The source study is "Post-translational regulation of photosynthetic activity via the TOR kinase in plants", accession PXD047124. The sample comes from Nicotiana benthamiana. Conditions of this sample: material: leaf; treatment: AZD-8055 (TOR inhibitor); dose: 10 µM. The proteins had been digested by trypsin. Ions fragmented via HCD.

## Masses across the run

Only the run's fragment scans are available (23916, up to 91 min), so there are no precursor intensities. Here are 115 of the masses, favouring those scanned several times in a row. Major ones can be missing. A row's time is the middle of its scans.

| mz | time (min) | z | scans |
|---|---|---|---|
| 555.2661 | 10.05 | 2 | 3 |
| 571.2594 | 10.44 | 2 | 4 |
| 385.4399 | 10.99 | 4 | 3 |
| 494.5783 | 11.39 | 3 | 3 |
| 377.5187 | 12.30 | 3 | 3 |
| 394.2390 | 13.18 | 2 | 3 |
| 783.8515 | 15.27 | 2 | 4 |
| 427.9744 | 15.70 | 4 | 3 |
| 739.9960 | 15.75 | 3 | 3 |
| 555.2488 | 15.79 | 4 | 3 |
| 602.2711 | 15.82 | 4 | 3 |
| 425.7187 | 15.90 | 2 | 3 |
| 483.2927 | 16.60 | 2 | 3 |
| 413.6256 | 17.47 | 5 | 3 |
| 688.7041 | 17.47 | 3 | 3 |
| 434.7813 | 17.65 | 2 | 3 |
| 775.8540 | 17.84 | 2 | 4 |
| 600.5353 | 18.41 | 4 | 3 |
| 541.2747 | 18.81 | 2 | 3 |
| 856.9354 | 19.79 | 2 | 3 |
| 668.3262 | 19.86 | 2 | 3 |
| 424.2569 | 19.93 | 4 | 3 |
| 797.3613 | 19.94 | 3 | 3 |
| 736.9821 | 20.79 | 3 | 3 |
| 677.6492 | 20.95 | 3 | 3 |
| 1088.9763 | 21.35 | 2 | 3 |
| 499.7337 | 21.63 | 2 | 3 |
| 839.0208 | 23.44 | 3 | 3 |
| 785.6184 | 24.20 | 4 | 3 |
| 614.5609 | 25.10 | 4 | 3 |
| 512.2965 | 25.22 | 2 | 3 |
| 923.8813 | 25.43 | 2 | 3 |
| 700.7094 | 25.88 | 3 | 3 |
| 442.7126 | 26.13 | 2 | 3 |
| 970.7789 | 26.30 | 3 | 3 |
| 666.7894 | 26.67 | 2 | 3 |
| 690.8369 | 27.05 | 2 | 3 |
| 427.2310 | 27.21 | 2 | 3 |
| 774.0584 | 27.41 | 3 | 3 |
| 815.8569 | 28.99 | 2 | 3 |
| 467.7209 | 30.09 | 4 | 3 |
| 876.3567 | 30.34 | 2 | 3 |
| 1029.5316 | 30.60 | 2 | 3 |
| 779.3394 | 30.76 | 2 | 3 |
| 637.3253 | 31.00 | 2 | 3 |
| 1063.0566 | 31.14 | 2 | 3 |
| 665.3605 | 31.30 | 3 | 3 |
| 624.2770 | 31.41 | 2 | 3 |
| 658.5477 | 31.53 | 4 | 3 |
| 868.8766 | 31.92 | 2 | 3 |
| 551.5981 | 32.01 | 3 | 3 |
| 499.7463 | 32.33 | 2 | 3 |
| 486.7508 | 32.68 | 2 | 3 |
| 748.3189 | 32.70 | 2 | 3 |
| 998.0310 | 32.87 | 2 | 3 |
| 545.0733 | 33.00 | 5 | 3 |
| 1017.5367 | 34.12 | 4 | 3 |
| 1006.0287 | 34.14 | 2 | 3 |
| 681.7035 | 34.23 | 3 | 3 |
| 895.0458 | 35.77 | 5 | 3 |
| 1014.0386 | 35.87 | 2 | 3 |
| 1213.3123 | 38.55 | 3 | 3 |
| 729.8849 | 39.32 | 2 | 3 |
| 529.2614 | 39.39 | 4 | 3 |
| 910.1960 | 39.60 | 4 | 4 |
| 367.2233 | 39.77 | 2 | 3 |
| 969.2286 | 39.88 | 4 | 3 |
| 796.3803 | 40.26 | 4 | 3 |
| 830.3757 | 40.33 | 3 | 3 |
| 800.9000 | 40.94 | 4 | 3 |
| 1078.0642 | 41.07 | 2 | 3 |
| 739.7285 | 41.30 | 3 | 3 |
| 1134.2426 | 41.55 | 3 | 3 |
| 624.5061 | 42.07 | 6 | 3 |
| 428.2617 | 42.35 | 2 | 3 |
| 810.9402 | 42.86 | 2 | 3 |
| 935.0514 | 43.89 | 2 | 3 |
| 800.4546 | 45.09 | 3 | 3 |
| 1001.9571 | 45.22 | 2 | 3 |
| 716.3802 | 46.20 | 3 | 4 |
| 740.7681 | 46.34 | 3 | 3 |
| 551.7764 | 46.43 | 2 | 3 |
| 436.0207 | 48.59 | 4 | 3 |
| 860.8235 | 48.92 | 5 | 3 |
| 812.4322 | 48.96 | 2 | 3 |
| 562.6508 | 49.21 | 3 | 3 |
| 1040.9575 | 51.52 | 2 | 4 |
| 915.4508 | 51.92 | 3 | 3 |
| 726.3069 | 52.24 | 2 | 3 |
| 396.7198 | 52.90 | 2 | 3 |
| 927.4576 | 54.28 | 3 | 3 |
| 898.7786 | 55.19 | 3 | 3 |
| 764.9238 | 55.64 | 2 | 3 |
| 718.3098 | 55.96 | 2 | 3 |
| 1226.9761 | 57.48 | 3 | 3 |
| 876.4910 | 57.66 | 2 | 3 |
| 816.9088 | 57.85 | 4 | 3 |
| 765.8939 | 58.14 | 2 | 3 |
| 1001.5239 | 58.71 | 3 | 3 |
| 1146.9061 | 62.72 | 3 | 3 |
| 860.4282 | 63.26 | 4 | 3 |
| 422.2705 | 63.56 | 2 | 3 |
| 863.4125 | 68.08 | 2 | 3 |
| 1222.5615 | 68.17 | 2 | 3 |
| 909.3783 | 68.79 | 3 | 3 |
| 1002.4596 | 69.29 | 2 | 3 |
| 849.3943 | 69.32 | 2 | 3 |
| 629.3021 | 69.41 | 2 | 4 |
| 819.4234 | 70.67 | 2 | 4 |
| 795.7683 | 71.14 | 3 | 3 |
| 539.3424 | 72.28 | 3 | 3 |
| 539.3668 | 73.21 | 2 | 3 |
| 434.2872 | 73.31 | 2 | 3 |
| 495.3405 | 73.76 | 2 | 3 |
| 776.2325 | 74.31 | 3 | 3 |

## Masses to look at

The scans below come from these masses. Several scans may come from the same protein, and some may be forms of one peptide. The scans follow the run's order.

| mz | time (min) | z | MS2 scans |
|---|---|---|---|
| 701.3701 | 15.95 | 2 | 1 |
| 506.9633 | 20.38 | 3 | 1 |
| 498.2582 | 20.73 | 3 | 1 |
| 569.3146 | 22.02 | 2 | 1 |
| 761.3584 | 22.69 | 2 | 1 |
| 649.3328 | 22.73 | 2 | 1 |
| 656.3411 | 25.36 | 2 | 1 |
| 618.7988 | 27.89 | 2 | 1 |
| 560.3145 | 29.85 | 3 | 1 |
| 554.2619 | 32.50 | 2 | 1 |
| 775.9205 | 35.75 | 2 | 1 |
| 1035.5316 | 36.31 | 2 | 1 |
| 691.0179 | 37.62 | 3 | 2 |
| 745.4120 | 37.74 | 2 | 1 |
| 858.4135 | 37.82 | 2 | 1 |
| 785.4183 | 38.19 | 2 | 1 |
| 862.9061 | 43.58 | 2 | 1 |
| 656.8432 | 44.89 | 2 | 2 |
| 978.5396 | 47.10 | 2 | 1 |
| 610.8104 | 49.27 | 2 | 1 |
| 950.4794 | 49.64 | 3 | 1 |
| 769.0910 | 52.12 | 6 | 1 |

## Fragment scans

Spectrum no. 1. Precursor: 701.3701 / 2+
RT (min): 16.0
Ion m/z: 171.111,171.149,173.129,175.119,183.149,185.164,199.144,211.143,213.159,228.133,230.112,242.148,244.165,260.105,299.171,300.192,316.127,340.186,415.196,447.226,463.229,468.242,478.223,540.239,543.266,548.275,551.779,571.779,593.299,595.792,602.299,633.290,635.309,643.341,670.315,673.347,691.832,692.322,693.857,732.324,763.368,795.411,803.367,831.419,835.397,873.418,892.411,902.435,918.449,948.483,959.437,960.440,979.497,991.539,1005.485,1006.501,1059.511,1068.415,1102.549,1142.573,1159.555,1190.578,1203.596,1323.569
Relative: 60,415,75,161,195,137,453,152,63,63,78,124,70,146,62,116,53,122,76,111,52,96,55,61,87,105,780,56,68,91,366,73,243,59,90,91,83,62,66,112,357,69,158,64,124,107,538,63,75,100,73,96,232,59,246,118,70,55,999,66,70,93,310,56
Top candidate: VVTPLEQSTGGGTR
Posterior probability: 99%
Protein: Uncharacterized protein LOC104230289 isoform X1 (LOC104230289, A0A1U7X3B0, Nicotiana sylvestris)
Labelled peaks: {"y11+": 1102.549, "y11++": 551.779, "y9+": 892.411, "b2+": 199.144, "a2+": 171.149, "y12++": 602.299, "y8+": 763.368, "y12+": 1203.596, "y10+": 1005.485, "y7+": 635.309, "int(PL-CO)": 183.149, "y1+": 175.119, "int(PL)": 211.143, "int(PLE)": 340.186, "b3+": 300.192, "y5+": 447.226, "y6+": 548.275, "int(PLEQ)": 468.242, "y11-NH3++": 543.266, "y12-H2O++": 593.299}

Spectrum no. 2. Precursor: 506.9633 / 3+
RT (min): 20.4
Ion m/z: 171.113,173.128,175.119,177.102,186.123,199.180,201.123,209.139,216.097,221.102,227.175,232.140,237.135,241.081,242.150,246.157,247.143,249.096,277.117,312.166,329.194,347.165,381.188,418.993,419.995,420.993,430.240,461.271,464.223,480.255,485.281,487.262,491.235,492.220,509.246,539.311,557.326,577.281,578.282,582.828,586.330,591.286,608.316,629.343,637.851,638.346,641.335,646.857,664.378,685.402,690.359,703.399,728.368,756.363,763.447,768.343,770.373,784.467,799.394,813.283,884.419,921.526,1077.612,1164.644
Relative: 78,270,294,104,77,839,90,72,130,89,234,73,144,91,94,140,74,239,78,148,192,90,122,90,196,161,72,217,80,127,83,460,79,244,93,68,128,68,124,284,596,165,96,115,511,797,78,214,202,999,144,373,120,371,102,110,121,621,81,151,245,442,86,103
Top candidate: ILQSGVHVVVGTPGR
Posterior probability: 99%
Protein: Eukaryotic initiation factor 4A-10 (P41382, Nicotiana tabacum)
Labelled peaks: {"y7+": 685.402, "a2+": 199.180, "y13-NH3++": 638.346, "y8+": 784.467, "y6+": 586.330, "y13-H2O++": 637.851, "y5+": 487.262, "y9+": 921.526, "y14++": 703.399, "y1+": 175.119, "y12++": 582.828, "b2+": 227.175, "y9++": 461.271, "y13++": 646.857, "b14-NH3++": 664.378, "y3+": 329.194, "y3-NH3+": 312.166, "int(VH)": 237.135, "int(QS)": 216.097, "int(SGVH)": 381.188, "y12+": 1164.644, "int(LQ)": 242.150, "y11+": 1077.612, "y2+": 232.140, "int(VH-CO)": 209.139, "y4+": 430.240, "y11++": 539.311}

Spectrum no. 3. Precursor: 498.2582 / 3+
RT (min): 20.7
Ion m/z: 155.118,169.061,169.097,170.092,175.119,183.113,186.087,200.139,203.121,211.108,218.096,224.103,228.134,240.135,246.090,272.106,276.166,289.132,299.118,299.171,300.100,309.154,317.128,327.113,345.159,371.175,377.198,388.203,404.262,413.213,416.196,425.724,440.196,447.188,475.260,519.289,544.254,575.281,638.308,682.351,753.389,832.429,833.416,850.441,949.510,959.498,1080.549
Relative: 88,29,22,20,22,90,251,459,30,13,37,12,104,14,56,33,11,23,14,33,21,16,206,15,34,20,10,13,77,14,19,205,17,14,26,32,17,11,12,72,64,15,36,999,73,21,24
Top candidate: NIANMVPAYDKTR
Posterior probability: 99%
Protein: Carbonic anhydrase, chloroplastic (P27141, Nicotiana tabacum)
Labelled peaks: {"y7+": 850.441, "a2+": 200.139, "int(AN)": 186.087, "int(ANM)": 317.128, "y7++": 425.724, "b2+": 228.134, "y3+": 404.262, "y8+": 949.510, "y5+": 682.351, "y6+": 753.389, "int(NM)": 246.090, "int(NM-CO)": 218.096, "y7-NH3+": 833.416, "int(NMV)": 345.159, "b3+": 299.171, "y4+": 519.289, "y8++": 475.260, "y9+": 1080.549, "int(PA)": 169.097, "y1+": 175.119, "int(ANMV)": 416.196, "b5+": 544.254, "y7-H2O+": 832.429, "int(PAYD)": 447.188, "b4+": 413.213, "b2-NH3+": 211.108, "int(PAYDK)": 575.281, "y2+": 276.166, "y6++": 377.198}

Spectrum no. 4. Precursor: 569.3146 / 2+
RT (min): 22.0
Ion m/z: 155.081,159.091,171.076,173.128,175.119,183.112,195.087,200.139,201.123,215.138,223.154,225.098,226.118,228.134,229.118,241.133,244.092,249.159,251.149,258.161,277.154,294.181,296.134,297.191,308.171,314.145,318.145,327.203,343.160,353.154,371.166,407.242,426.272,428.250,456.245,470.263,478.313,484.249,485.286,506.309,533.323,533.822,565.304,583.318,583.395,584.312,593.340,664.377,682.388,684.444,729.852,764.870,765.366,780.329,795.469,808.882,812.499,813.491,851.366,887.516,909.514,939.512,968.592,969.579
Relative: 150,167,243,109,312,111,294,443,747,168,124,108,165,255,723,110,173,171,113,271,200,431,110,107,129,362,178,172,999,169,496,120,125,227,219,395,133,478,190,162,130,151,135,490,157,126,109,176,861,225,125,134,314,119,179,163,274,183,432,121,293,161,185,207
Top candidate: VENIVVIGHSA
Posterior probability: 99%
Protein: Carbonic anhydrase, chloroplastic (P27141, Nicotiana tabacum)
Labelled peaks: {"b3+": 343.160, "y7+": 682.388, "a2+": 201.123, "b2+": 229.118, "y4+": 371.166, "y6+": 583.318, "y5+": 484.249, "int(NI-CO)": 200.139, "y3+": 314.145, "int(GH)": 195.087, "y9+": 909.514, "int(NI)": 228.134, "a4+": 428.250, "b4+": 456.245, "y8+": 795.469, "y7-H2O+": 664.377, "int(EN)": 244.092, "int(NIV)": 327.203, "y4-H2O+": 353.154, "y6-H2O+": 565.304, "int(IGH)": 308.171, "int(NIVV)": 426.272, "int(VIGH)": 407.242, "y3-H2O+": 296.134, "int(HS)": 225.098}

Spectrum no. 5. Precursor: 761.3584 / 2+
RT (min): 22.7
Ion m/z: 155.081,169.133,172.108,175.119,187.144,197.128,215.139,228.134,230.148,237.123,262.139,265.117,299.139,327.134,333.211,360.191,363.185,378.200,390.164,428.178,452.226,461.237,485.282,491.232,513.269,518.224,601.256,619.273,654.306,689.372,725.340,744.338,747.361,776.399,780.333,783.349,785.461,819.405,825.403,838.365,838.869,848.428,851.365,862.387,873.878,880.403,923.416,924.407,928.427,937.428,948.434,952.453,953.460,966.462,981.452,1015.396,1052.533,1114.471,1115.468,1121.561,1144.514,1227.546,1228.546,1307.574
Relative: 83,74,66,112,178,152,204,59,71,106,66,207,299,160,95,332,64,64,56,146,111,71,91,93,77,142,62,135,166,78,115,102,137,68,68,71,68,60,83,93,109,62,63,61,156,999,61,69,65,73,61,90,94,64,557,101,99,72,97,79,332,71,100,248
Top candidate: unknown

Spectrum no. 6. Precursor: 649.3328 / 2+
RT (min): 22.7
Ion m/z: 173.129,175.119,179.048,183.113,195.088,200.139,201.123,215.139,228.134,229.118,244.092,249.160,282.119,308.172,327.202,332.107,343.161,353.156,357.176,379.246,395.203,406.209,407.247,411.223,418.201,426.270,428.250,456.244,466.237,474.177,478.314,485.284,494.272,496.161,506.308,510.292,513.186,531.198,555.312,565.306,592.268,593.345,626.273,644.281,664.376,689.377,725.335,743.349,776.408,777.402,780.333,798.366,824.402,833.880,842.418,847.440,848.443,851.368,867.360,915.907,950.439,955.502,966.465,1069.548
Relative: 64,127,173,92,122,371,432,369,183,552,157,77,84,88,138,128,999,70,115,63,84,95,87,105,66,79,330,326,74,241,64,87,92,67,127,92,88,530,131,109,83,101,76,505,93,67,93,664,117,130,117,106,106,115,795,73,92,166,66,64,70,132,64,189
Relative to scan 4, the neutral mass is about 160.04 Da heavier. Shared peaks include that scan's b2+, b3+ and b4+. Shifted by that mass: that scan's y3+ to 474.177 (y4+ here), y4+ to 531.198 (y5+ here), y5+ to 644.281 (y6+ here), y6+ to 743.349 (y7+ here), y7+ to 842.418 (y8+ here).
Top candidate: VENIVVIGHSAC[Carbamidomethyl]
Posterior probability: 99%
Protein: Carbonic anhydrase, chloroplastic (P27141, Nicotiana tabacum)
Labelled peaks: {"b3+": 343.161, "y8+": 842.418, "y7+": 743.349, "b2+": 229.118, "y5+": 531.198, "y6+": 644.281, "a2+": 201.123, "int(NI-CO)": 200.139, "a4+": 428.250, "b4+": 456.244, "y4+": 474.177, "y10+": 1069.548, "int(NI)": 228.134, "y1+": 179.048, "int(EN)": 244.092, "int(NIV)": 327.202, "y9+": 955.502, "b5+": 555.312, "int(GH)": 195.088, "int(ENI)": 357.176, "y8-H2O+": 824.402, "y7-H2O+": 725.335, "int(IGH)": 308.172, "y5-H2O+": 513.186, "int(IGHS)": 395.203, "int(GHS)": 282.119, "int(NIVV)": 426.270, "y6-H2O+": 626.273, "int(GHSA)": 353.156}

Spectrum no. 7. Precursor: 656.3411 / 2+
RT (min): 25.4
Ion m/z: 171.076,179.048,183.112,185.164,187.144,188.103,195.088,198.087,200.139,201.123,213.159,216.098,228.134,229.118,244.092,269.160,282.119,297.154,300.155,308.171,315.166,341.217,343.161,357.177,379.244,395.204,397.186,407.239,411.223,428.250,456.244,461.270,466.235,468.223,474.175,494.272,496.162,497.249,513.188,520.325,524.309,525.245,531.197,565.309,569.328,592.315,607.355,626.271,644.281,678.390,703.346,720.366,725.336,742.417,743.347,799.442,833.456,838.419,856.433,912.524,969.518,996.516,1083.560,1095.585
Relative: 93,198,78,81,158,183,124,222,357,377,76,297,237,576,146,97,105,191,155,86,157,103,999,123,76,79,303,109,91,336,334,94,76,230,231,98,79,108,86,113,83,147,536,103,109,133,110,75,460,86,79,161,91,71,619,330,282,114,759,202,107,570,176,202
Top candidate: VENIIVIGHSAC[Carbamidomethyl]
Posterior probability: 95%
Protein: a variant or close relative of Carbonic anhydrase, chloroplastic (P27141, Nicotiana tabacum)
Labelled peaks: {"b3+": 343.161, "y8+": 856.433, "y7+": 743.347, "b2+": 229.118, "y5+": 531.197, "y6+": 644.281, "a2+": 201.123, "int(NI-CO)": 200.139, "a4+": 428.250, "b4+": 456.244, "int(EN-CO)": 216.098, "int(NI)": 228.134, "y4+": 474.175, "y1+": 179.048, "y10+": 1083.560, "a3+": 315.166, "int(EN)": 244.092, "int(GH)": 195.088, "int(ENI)": 357.177, "y8-H2O+": 838.419, "b5+": 569.328, "int(VIGH)": 407.239, "y9+": 969.518, "int(GHS)": 282.119, "int(NII)": 341.217, "y7-H2O+": 725.336, "int(IGH)": 308.171, "y5-H2O+": 513.188, "int(IV-CO)": 185.164, "int(IGHS)": 395.204, "int(IV)": 213.159, "y6-H2O+": 626.271}

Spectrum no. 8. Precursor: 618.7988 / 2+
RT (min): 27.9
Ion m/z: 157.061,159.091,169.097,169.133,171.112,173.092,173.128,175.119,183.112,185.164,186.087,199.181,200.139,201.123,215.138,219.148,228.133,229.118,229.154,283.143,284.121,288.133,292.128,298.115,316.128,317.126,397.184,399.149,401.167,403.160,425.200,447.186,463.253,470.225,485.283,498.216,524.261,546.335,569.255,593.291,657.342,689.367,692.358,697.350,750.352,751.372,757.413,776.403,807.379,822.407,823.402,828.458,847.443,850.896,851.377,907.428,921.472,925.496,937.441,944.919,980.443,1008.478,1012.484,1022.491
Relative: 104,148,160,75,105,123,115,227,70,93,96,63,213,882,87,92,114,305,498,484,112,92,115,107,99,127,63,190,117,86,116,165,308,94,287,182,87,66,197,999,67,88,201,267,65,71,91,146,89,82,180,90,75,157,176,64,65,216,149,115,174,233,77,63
Top candidate: N[Deamidated]IANMVPAYDK
Posterior probability: 98%
Protein: Carbonic anhydrase, chloroplastic (P27141, Nicotiana tabacum)
Labelled peaks: {"y5+": 593.291, "a2+": 201.123, "b2+": 229.118, "y9+": 1008.478, "y6+": 692.358, "y7+": 823.402, "int(PAYD)": 447.186, "y8+": 937.441, "int(ANM)": 317.126, "y3+": 425.200}

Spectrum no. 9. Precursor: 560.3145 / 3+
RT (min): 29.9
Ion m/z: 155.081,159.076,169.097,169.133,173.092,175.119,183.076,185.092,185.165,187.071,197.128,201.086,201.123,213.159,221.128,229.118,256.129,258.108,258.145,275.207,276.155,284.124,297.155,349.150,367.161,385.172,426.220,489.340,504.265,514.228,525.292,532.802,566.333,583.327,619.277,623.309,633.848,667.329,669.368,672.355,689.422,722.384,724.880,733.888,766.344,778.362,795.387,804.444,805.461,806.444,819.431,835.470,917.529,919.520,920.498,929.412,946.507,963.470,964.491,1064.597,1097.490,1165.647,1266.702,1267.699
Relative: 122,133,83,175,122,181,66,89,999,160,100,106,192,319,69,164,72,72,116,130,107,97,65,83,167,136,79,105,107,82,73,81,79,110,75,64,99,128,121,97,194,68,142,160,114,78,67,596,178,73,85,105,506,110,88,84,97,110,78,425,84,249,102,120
Top candidate: LVEATTFLDEATIKK
Posterior probability: 99%
Protein: Germin-like protein (LOC104212873, A0A1U7VE07, Nicotiana sylvestris)
Labelled peaks: {"a2+": 185.165, "y7+": 804.444, "y8+": 917.529, "y9+": 1064.597, "b2+": 213.159, "y10+": 1165.647, "y6+": 689.422, "int(VE-CO)": 201.123, "int(VE)": 229.118, "y13++": 733.888, "y13-H2O++": 724.880, "y2+": 275.207, "int(AT)": 173.092, "int(AT-H2O)": 155.081, "y12++": 669.368, "y11+ iso1": 1267.699, "y10++": 583.327, "int(EA)": 201.086, "y4+": 489.340, "y11+": 1266.702, "y11++": 633.848, "y9++": 532.802, "int(EA-H2O)": 183.076}

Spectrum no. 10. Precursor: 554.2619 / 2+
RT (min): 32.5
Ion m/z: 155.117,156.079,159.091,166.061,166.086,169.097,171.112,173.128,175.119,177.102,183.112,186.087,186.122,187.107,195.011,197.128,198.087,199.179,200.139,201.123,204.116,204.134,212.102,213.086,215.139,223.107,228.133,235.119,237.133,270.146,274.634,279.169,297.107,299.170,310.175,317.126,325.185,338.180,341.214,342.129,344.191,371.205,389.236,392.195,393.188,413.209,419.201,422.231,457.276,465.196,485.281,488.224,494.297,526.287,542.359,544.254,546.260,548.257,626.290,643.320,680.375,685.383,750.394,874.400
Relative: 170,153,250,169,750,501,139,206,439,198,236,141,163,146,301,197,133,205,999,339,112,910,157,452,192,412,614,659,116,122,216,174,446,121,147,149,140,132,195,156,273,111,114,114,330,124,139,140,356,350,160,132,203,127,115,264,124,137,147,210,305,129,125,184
Relative to scan 3, this peptide measures about 385.24 Da lighter. The peaks in common include scan 3's b2+, b3+, b4+ and b5+. Moved by the same mass: scan 3's y5+ to 297.107 (y2+ here), y7+ to 465.196 (y4+ here).
Top candidate: NIANMVPAYD
Posterior probability: 99%
Protein: Carbonic anhydrase, chloroplastic (P27141, Nicotiana tabacum)
Labelled peaks: {"a2+": 200.139, "b2+": 228.133, "y2+": 297.107, "y4+": 465.196, "b5+": 544.254, "b6+": 643.320, "int(ANM)": 317.126, "b6-NH3+": 626.290, "b4+": 413.209, "b3+": 299.170}

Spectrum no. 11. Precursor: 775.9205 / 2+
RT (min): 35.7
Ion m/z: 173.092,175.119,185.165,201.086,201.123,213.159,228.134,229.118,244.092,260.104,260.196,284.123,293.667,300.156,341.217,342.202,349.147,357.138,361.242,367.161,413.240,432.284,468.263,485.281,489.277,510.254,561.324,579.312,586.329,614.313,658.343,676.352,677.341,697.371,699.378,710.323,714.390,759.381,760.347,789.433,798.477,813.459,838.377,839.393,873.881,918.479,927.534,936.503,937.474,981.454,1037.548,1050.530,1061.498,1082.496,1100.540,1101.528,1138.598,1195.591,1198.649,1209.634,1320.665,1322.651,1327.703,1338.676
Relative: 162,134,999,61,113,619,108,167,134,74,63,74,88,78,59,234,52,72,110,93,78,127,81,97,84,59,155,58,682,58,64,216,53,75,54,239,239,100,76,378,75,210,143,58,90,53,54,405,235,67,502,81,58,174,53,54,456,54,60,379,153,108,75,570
Compared with scan 9, the neutral mass is about 128.10 Da lighter. Recurring here: scan 9's b2+. Moved by the same mass: that scan's y4+ to 361.242 (y3+ here), y6+ to 561.324 (y5+ here), y7+ to 676.352 (y6+ here), y8+ to 789.433 (y7+ here), y9+ to 936.503 (y8+ here).
Top candidate: LVEATTFLDEATIK
Posterior probability: 99%
Protein: Germin-like protein (LOC104212873, A0A1U7VE07, Nicotiana sylvestris)
Labelled peaks: {"a2+": 185.165, "b2+": 213.159, "y12+": 1338.676, "y9+": 1037.548, "y10+": 1138.598, "y8+": 936.503, "y11+": 1209.634, "y7+": 789.433, "b3+": 342.202, "y6+": 676.352, "int(VE)": 229.118, "int(AT)": 173.092, "y5+": 561.324, "y12-H2O+": 1320.665, "y4+": 432.284, "int(VE-CO)": 201.123, "y3+": 361.242, "b4+": 413.240, "int(VEA)": 300.156, "y6-H2O+": 658.343, "y2+": 260.196, "int(EA)": 201.086}

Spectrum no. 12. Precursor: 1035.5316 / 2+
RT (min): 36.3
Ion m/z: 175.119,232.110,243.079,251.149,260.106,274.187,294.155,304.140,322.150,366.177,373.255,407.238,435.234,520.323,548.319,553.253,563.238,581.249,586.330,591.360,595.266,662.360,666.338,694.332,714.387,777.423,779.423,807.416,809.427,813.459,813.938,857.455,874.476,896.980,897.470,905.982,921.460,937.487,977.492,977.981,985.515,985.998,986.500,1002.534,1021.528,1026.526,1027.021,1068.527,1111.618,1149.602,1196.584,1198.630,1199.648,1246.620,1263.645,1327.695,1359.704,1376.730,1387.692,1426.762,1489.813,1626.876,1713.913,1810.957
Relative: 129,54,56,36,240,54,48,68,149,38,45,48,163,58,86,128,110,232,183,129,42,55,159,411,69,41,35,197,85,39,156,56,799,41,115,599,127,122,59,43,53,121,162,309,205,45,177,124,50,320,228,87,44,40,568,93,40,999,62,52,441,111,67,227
Top candidate: VC[Carbamidomethyl]PSHILNFQPGEAFVVR
Posterior probability: 99%
Protein: a variant or close relative of Carbonic anhydrase, chloroplastic (P27141, Nicotiana tabacum)
Labelled peaks: {"y12+": 1376.730, "y8+": 874.476, "y16++": 905.982, "y11+": 1263.645, "y13+": 1489.813, "b6+": 694.332, "y10+": 1149.602, "y9+": 1002.534, "b2+": 260.106, "b5+": 581.249, "b10+": 1196.584, "y16+": 1810.957, "b7+": 807.416, "precursor-NH3++": 1027.021, "int(PSHI)": 435.234, "y17++ iso1": 986.500, "a6+": 666.338, "y14++": 813.938, "int(PSH)": 322.150, "y1+": 175.119, "y5+": 591.360, "a5+": 553.253, "b8+": 921.460, "b9+": 1068.527, "y17++": 985.998, "y16-NH3++": 897.470, "y14+": 1626.876, "b5-H2O+": 563.238, "int(PSHIL)": 548.319, "int(PSH-H2O)": 304.140, "y15+": 1713.913, "y17-NH3++": 977.492, "y4+": 520.323, "y15++": 857.455, "int(PSHILN)": 662.360, "a2+": 232.110, "y2+": 274.187, "y9-NH3+": 985.515, "y3+": 373.255, "precursor-H2O++": 1026.526, "y16-H2O++": 896.980, "y7+": 777.423, "y11-NH3+": 1246.620, "y12-NH3+": 1359.704, "int(HI)": 251.149, "a7+": 779.423}

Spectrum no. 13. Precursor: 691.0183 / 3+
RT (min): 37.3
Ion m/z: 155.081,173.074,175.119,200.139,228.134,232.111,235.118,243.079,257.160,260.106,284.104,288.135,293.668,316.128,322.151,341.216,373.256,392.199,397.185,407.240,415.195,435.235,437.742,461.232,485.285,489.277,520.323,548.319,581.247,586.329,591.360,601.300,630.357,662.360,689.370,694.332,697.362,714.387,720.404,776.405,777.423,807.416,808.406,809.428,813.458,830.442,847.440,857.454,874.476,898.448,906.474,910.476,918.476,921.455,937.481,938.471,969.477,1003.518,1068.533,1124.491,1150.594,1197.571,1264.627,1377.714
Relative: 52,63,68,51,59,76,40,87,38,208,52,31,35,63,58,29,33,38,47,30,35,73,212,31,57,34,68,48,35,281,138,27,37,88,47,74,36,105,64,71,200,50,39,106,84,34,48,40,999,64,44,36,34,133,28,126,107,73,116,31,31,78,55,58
Compared with scan 12, this peptide measures about 0.98 Da heavier. The peaks in common include scan 12's b8+, b9+, y1+, y3+, y4+, y5+, y7+ and y8+. Shifted by that mass: that scan's b10+ to 1197.571, y9+ to 1003.518, y10+ to 1150.594, y11+ to 1264.627, y12+ to 1377.714.
Top candidate: VC[Carbamidomethyl]PSHILNFQ[Deamidated]PGEAFVVR
Posterior probability: 99%
Protein: a variant or close relative of Carbonic anhydrase, chloroplastic (P27141, Nicotiana tabacum)
Labelled peaks: {"y8+": 874.476, "y8++": 437.742, "b2+": 260.106, "y7+": 777.423, "y5+": 591.360, "b8+": 921.455, "b9+": 1068.533, "int(PSHILN)": 662.360, "b10+": 1197.571, "a2+": 232.111, "b6+": 694.332, "int(PSHI)": 435.235, "y9+": 1003.518, "y4+": 520.323, "y1+": 175.119, "y6+": 720.404, "int(LN)": 228.134, "y12+": 1377.714, "int(PSH)": 322.151, "y11+": 1264.627, "int(PG)": 155.081, "int(LN-CO)": 200.139, "b7+": 807.416, "int(PSHIL)": 548.319, "y16++": 906.474, "y8-NH3+": 857.454, "y2-NH3+": 257.160, "b5+": 581.247, "y3+": 373.256, "b8++": 461.232, "y10+": 1150.594, "int(ILN)": 341.216, "int(PGEAFV)": 601.300}

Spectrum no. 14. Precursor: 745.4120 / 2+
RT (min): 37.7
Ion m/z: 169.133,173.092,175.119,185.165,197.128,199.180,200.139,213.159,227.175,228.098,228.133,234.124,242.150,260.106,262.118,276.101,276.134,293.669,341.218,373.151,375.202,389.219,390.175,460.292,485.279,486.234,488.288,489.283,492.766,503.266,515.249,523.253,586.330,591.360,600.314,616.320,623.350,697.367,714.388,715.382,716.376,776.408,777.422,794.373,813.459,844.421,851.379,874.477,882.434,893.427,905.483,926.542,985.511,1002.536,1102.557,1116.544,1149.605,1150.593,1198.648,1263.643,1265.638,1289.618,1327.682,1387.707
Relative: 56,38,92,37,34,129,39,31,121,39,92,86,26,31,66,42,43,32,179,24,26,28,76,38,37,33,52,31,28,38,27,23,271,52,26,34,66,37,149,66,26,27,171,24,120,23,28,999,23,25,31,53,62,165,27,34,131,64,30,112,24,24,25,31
Relative to scan 12, this peptide measures about 580.24 Da lighter. Shared peaks include scan 12's y1+, y5+, y7+, y8+, y9+, y10+ and y11+. Moved by the same mass: scan 12's b7+ to 227.175 (b2+ here), b8+ to 341.218 (b3+ here), b9+ to 488.288 (b4+ here).
Top candidate: ILNFQPGEAFVVR
Posterior probability: 99%
Protein: a variant or close relative of Carbonic anhydrase, chloroplastic (P27141, Nicotiana tabacum)
Labelled peaks: {"y8+": 874.477, "b3+": 341.218, "y7+": 777.422, "y9+": 1002.536, "y10+": 1149.605, "a2+": 199.180, "b2+": 227.175, "y11+": 1263.643, "y1+": 175.119, "int(LN)": 228.133, "int(NF-CO)": 234.124, "int(NFQ)": 390.175, "int(NF)": 262.118, "y9-NH3+": 985.511, "y5+": 591.360, "b4+": 488.288, "int(FQ)": 276.134, "int(LN-CO)": 200.139, "a4+": 460.292, "y9-H2O++": 492.766, "y7++": 389.219, "int(LNF)": 375.202, "b8-NH3+": 882.434}

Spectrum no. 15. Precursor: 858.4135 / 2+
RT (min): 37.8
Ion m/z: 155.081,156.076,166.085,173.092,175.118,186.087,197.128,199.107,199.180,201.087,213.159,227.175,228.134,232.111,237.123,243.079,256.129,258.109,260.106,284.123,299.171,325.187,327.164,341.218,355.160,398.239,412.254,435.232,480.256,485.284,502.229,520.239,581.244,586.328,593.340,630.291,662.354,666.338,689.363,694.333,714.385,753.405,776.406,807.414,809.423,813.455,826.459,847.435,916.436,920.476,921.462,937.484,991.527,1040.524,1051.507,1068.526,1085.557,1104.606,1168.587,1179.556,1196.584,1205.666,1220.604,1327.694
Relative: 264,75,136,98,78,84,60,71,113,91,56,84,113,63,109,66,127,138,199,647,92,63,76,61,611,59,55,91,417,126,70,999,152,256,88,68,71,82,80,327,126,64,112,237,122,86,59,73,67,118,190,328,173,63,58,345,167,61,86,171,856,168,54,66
Compared with scan 12, the neutral mass is about 354.24 Da lighter. The peaks in common include that scan's b2+, b5+, b6+, b7+, b8+, b9+ and b10+. Moved by the same mass: that scan's y4+ to 166.085 (y1+ here), y5+ to 237.123 (y2+ here), y8+ to 520.239 (y5+ here).
Top candidate: VC[Carbamidomethyl]PSHILNFQPGEAF
Posterior probability: 99%
Protein: a variant or close relative of Carbonic anhydrase, chloroplastic (P27141, Nicotiana tabacum)
Labelled peaks: {"y5+": 520.239, "b10+": 1196.584, "int(PGE)": 284.123, "int(PGEA)": 355.160, "b9+": 1068.526, "b6+": 694.333, "b7+": 807.414, "b2+": 260.106, "b8+": 921.462, "b10-NH3+": 1179.556, "b5+": 581.244, "int(GEA)": 258.109, "y1+": 166.085, "y2+": 237.123, "int(PSHI)": 435.232, "a10+": 1168.587, "a6+": 666.338, "y5-H2O+": 502.229, "y6-H2O+": 630.291, "a2+": 232.111, "int(ILN)": 341.218, "b9-NH3+": 1051.507}

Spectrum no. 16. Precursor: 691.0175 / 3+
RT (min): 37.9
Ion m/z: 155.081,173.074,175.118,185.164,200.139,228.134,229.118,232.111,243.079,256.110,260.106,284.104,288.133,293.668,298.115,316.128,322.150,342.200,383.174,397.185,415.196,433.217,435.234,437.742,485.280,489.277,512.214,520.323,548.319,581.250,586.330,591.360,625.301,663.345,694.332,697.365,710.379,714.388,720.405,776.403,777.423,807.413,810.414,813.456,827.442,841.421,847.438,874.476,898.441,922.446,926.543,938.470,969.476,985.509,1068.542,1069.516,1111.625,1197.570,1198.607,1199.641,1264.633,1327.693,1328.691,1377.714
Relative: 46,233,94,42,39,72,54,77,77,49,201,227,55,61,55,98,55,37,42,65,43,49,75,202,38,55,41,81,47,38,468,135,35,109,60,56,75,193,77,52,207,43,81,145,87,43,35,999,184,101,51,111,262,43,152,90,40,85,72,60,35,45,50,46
Same precursor as scan 13. A modification may sit on another residue here, which would move the fragments between the two sites. Recurring here: that scan's y4+, y5+, y6+, y7+, y8+, y8++, y11+ and y12+.
Top candidate: VC[Carbamidomethyl]PSHILN[Deamidated]FQPGEAFVVR
Posterior probability: 98%
Protein: a variant or close relative of Carbonic anhydrase, chloroplastic (P27141, Nicotiana tabacum)
Labelled peaks: {"y8+": 874.476, "y7+": 777.423, "y8++": 437.742, "b2+": 260.106, "y5+": 591.360, "int(PSHILN[Deamidated])": 663.345, "b8+": 922.446, "y1+": 175.118, "b9+": 1069.516, "b10+": 1197.570, "y4+": 520.323, "y6+": 720.405, "a2+": 232.111, "int(PSHI)": 435.234, "b6+": 694.332, "int(PSH)": 322.150, "int(PSHIL)": 548.319, "y12+": 1377.714, "b7+": 807.413, "y9-NH3+": 985.509, "b5+": 581.250, "int(ILN[Deamidated])": 342.200, "y11+": 1264.633}

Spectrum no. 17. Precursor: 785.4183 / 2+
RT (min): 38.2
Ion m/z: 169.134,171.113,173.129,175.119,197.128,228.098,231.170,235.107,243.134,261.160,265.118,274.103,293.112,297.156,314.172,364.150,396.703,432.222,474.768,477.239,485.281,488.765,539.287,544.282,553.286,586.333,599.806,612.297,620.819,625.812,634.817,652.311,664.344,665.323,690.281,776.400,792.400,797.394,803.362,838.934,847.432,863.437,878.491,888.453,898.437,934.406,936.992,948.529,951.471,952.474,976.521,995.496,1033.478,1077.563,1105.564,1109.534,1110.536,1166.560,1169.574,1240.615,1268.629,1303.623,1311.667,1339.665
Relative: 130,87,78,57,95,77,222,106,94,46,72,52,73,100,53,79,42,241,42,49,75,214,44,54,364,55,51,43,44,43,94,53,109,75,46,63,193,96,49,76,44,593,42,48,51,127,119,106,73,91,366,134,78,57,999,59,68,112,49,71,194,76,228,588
Top candidate: TRYSGVGAAIEYAVL
Posterior probability: 99%
Protein: Carbonic anhydrase, chloroplastic (P27141, Nicotiana tabacum)
Labelled peaks: {"b11+": 1105.564, "b9+": 863.437, "b13+": 1339.665, "b10+": 976.521, "b11++": 553.286, "b9++": 432.222, "a13+": 1311.667, "y2+": 231.170, "b10++": 488.765, "b12+": 1268.629, "b8+": 792.400, "b6+": 664.344, "int(YA)": 235.107, "a10+": 948.529, "int(IE)": 243.134, "b12++": 634.817, "int(AV)": 171.113, "int(EYA)": 364.150, "int(EY)": 293.112, "int(EY-CO)": 265.118, "a11+": 1077.563, "b11-H2O++": 544.282, "int(AIE)": 314.172, "b12-H2O++": 625.812, "b8++": 396.703}

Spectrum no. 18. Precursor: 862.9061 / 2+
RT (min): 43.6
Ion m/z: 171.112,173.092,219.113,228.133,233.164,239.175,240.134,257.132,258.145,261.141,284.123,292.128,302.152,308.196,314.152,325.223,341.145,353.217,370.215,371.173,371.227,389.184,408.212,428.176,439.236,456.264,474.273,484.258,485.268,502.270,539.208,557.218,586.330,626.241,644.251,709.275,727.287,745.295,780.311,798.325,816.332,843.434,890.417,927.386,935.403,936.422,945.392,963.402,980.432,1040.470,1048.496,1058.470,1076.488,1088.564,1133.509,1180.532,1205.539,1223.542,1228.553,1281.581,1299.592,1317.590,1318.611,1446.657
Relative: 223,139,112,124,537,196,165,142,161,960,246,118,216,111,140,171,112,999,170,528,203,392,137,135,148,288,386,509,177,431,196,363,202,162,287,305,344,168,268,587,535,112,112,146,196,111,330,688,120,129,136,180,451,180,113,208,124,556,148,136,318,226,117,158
Top candidate: GLMSLPADGSESTAFIE
Posterior probability: 90%
Protein: Carbonic anhydrase, chloroplastic (P27141, Nicotiana tabacum)
Labelled peaks: {"y2+": 261.141, "y12+": 1223.542, "b4-H2O+": 371.173, "b5-H2O+": 484.258, "b5+": 502.270, "b4+": 389.184, "a5+": 474.273, "int(PADGSE)": 557.218, "b14-H2O+": 1299.592, "int(PAD)": 284.123, "b14+": 1317.590, "b2+": 171.112, "b3+": 302.152, "b11+": 1058.470, "b15-H2O+": 1446.657, "b13-H2O+": 1228.553, "y3+": 408.212, "int(PADGS)": 428.176, "b11-H2O+": 1040.470, "y12-H2O+": 1205.539, "y13-H2O+": 1318.611, "int(PADG)": 341.145}

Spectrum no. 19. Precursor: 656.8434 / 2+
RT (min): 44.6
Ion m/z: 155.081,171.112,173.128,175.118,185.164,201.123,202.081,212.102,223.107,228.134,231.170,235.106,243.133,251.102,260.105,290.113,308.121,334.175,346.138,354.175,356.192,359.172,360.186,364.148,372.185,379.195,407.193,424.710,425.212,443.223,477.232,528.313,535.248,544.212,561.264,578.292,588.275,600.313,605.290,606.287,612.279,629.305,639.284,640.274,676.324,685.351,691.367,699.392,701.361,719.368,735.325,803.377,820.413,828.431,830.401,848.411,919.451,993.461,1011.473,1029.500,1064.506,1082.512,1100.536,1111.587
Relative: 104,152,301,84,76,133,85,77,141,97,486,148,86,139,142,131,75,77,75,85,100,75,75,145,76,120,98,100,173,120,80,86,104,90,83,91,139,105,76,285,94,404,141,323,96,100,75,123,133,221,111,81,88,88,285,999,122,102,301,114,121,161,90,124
Relative to scan 17, the neutral mass is about 257.15 Da lighter. The peaks in common include that scan's y2+. Moved by the same mass: scan 17's b6+ to 407.193 (b4+ here), b8+ to 535.248 (b6+ here), b9+ to 606.287 (b7+ here), b10+ to 719.368 (b8+ here), b11+ to 848.411 (b9+ here).
Top candidate: YSGVGAAIEYAVL
Posterior probability: 99%
Protein: Carbonic anhydrase, chloroplastic (P27141, Nicotiana tabacum)
Labelled peaks: {"b9+": 848.411, "y2+": 231.170, "b10+": 1011.473, "b7+": 606.287, "b9-H2O+": 830.401, "b8+": 719.368, "b11+": 1082.512, "int(AV)": 171.112, "int(YA)": 235.106, "int(EYA)": 364.148, "a2+": 223.107, "b7-H2O+": 588.275, "b2+": 251.102, "b8-H2O+": 701.361, "b3-H2O+": 290.113, "b11-H2O+": 1064.506, "a4+": 379.195, "b6+": 535.248, "b10-H2O+": 993.461, "b4+": 407.193, "int(VGA)": 228.134, "a7+": 578.292, "a9+": 820.413, "int(IE)": 243.133, "int(AIEY)": 477.232, "int(YAV)": 334.175, "b3+": 308.121, "int(EYA-H2O)": 346.138}

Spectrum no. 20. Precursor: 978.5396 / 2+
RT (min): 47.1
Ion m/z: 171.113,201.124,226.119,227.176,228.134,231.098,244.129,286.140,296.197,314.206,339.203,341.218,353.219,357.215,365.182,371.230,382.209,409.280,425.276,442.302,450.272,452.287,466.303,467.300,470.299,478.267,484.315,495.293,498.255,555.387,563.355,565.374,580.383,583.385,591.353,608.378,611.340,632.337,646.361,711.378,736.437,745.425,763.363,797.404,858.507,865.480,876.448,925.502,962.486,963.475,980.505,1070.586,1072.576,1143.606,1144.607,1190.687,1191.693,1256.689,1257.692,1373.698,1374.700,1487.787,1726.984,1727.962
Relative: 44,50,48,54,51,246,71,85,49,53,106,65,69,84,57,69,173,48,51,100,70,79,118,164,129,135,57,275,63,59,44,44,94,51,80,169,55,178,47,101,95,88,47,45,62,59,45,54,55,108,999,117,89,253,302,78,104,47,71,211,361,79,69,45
Top candidate: GVSLLLPSDVVIADKFAPD
Posterior probability: 90%
Protein: Phosphoglycerate kinase, chloroplastic (Q42961, Nicotiana tabacum)
Labelled peaks: {"y2+": 231.098, "y13+": 1373.698, "b5+": 470.299, "b4-H2O+": 339.203, "a5+": 442.302, "b4+": 357.215, "b5-H2O+": 452.287, "b3+": 244.129, "a6+": 555.387, "b6+": 583.385, "b3-H2O+": 226.119, "y7+": 763.363, "y8+": 876.448, "b6-H2O+": 565.374}

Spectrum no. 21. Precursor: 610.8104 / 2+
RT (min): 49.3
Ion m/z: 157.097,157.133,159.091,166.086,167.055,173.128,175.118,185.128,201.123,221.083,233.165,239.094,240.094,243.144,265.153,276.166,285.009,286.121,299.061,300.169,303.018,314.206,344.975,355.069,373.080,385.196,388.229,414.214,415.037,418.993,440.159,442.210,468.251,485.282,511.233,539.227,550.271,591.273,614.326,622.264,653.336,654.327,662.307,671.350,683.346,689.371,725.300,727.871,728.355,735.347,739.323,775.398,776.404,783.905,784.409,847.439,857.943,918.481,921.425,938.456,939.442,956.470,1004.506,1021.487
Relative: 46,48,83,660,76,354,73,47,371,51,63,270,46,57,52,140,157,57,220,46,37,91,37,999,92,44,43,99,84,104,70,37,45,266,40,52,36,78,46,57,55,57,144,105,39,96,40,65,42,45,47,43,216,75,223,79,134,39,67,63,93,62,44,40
Top candidate: TVIWNGPMGVF
Posterior probability: 99%
Protein: Phosphoglycerate kinase, chloroplastic (Q42961, Nicotiana tabacum)
Labelled peaks: {"y1+": 166.086, "b2+": 201.123, "a2+": 173.128, "b6+": 671.350, "int(IWN)": 414.214, "b9-NH3+": 939.442, "b3+": 314.206, "immonium W": 159.091, "b9-H2O+": 938.456, "b9+": 956.470, "int(GPM)": 286.121, "b6-NH3+": 654.327, "b6-H2O+": 653.336, "y2+": 265.153, "b5+": 614.326, "y5+": 550.271}

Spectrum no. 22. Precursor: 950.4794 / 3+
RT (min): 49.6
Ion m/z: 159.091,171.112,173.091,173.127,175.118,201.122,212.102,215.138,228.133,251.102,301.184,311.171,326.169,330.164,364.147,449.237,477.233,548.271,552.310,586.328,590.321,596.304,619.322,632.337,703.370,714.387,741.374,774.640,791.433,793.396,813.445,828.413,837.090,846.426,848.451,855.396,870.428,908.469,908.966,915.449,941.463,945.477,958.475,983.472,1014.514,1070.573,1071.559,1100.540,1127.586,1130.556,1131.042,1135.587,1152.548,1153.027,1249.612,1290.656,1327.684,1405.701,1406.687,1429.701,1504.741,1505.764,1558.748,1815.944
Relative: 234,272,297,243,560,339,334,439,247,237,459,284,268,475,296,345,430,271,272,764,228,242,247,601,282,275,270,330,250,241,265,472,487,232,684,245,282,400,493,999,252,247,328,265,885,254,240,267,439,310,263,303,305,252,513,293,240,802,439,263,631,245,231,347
Top candidate: ITDFLGEEEPTLVDYIVSSTQEHVK
Posterior probability: 99%
Protein: RNA-binding protein 25 isoform X1 (LOC104227436, A0A1U7WDD0, Nicotiana sylvestris)
Labelled peaks: {"y8+": 915.449, "y9+": 1014.514, "y12+": 1405.701, "y13+": 1504.741, "y16++ iso1": 908.966, "b3+": 330.164, "y7+": 828.413, "b2+": 215.138, "y10+": 1127.586, "b4+": 477.233, "y16++": 908.469, "y16+": 1815.944, "a4+": 449.237, "y20++": 1130.556, "int(TDF)": 364.147, "y11+": 1290.656, "y6+": 741.374, "b5+": 590.321}

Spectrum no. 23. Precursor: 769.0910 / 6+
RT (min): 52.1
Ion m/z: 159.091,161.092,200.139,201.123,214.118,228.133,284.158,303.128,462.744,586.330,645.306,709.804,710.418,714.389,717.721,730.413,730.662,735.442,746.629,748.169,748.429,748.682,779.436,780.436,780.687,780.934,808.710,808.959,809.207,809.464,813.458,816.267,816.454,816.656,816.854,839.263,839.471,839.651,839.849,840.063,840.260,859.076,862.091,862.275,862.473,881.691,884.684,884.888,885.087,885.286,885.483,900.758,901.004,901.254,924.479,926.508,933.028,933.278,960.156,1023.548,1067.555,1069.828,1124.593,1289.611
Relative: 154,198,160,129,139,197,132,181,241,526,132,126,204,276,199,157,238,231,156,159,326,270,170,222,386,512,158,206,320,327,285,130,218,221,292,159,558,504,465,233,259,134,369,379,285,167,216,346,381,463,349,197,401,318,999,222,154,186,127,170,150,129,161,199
Top candidate: unknown

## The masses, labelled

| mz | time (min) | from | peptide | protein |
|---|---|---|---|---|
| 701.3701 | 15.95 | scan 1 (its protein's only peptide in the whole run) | VVTPLEQSTGGGTR | Uncharacterized protein LOC104230289 isoform X1 (A0A1U7X3B0) (rests on one peptide) |
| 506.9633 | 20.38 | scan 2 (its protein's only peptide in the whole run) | ILQSGVHVVVGTPGR | Eukaryotic initiation factor 4A-10 (P41382) (rests on one peptide) |
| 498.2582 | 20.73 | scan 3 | NIANMVPAYDKTR | Carbonic anhydrase, chloroplastic (P27141) |
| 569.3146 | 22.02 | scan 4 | VENIVVIGHSA | Carbonic anhydrase, chloroplastic (P27141) |
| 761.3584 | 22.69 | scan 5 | unassigned | - |
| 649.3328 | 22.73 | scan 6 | VENIVVIGHSAC[Carbamidomethyl] | Carbonic anhydrase, chloroplastic (P27141) |
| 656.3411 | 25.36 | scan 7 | VENIIVIGHSAC[Carbamidomethyl] | a variant or close relative of Carbonic anhydrase, chloroplastic (P27141) |
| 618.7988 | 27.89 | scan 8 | N[Deamidated]IANMVPAYDK | Carbonic anhydrase, chloroplastic (P27141) |
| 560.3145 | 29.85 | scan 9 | LVEATTFLDEATIKK | Germin-like protein (A0A1U7VE07) |
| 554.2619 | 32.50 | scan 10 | NIANMVPAYD | Carbonic anhydrase, chloroplastic (P27141) |
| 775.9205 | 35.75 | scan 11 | LVEATTFLDEATIK | Germin-like protein (A0A1U7VE07) |
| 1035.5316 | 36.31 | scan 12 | VC[Carbamidomethyl]PSHILNFQPGEAFVVR | a variant or close relative of Carbonic anhydrase, chloroplastic (P27141) |
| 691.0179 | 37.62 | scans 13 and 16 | VC[Carbamidomethyl]PSHILNFQ[Deamidated]PGEAFVVR | a variant or close relative of Carbonic anhydrase, chloroplastic (P27141) |
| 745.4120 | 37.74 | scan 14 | ILNFQPGEAFVVR | a variant or close relative of Carbonic anhydrase, chloroplastic (P27141) |
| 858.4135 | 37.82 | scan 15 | VC[Carbamidomethyl]PSHILNFQPGEAF | a variant or close relative of Carbonic anhydrase, chloroplastic (P27141) |
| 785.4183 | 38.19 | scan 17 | TRYSGVGAAIEYAVL | Carbonic anhydrase, chloroplastic (P27141) |
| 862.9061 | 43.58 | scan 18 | GLMSLPADGSESTAFIE | Carbonic anhydrase, chloroplastic (P27141) |
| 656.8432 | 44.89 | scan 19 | YSGVGAAIEYAVL | Carbonic anhydrase, chloroplastic (P27141) |
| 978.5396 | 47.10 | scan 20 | GVSLLLPSDVVIADKFAPD | Phosphoglycerate kinase, chloroplastic (Q42961) |
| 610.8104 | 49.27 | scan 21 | TVIWNGPMGVF | Phosphoglycerate kinase, chloroplastic (Q42961) |
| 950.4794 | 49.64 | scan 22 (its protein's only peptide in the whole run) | ITDFLGEEEPTLVDYIVSSTQEHVK | RNA-binding protein 25 isoform X1 (A0A1U7WDD0) (rests on one peptide) |
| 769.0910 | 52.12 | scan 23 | unassigned | - |

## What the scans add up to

- Scans 3, 4, 6, 7, 8, 10, 12, 13, 14, 15, 16, 17, 18 and 19: 12 peptides of Carbonic anhydrase, chloroplastic (P27141, Nicotiana tabacum) or of its close relatives.
- Scans 9 and 11: 2 peptides of Germin-like protein (LOC104212873, A0A1U7VE07, Nicotiana sylvestris). These scans cover residues 185-199 of its 208 residues.
- Scans 20 and 21: 2 peptides of Phosphoglycerate kinase, chloroplastic (Q42961, Nicotiana tabacum). These scans cover residues 336-354 and 391-401 of its 481 residues.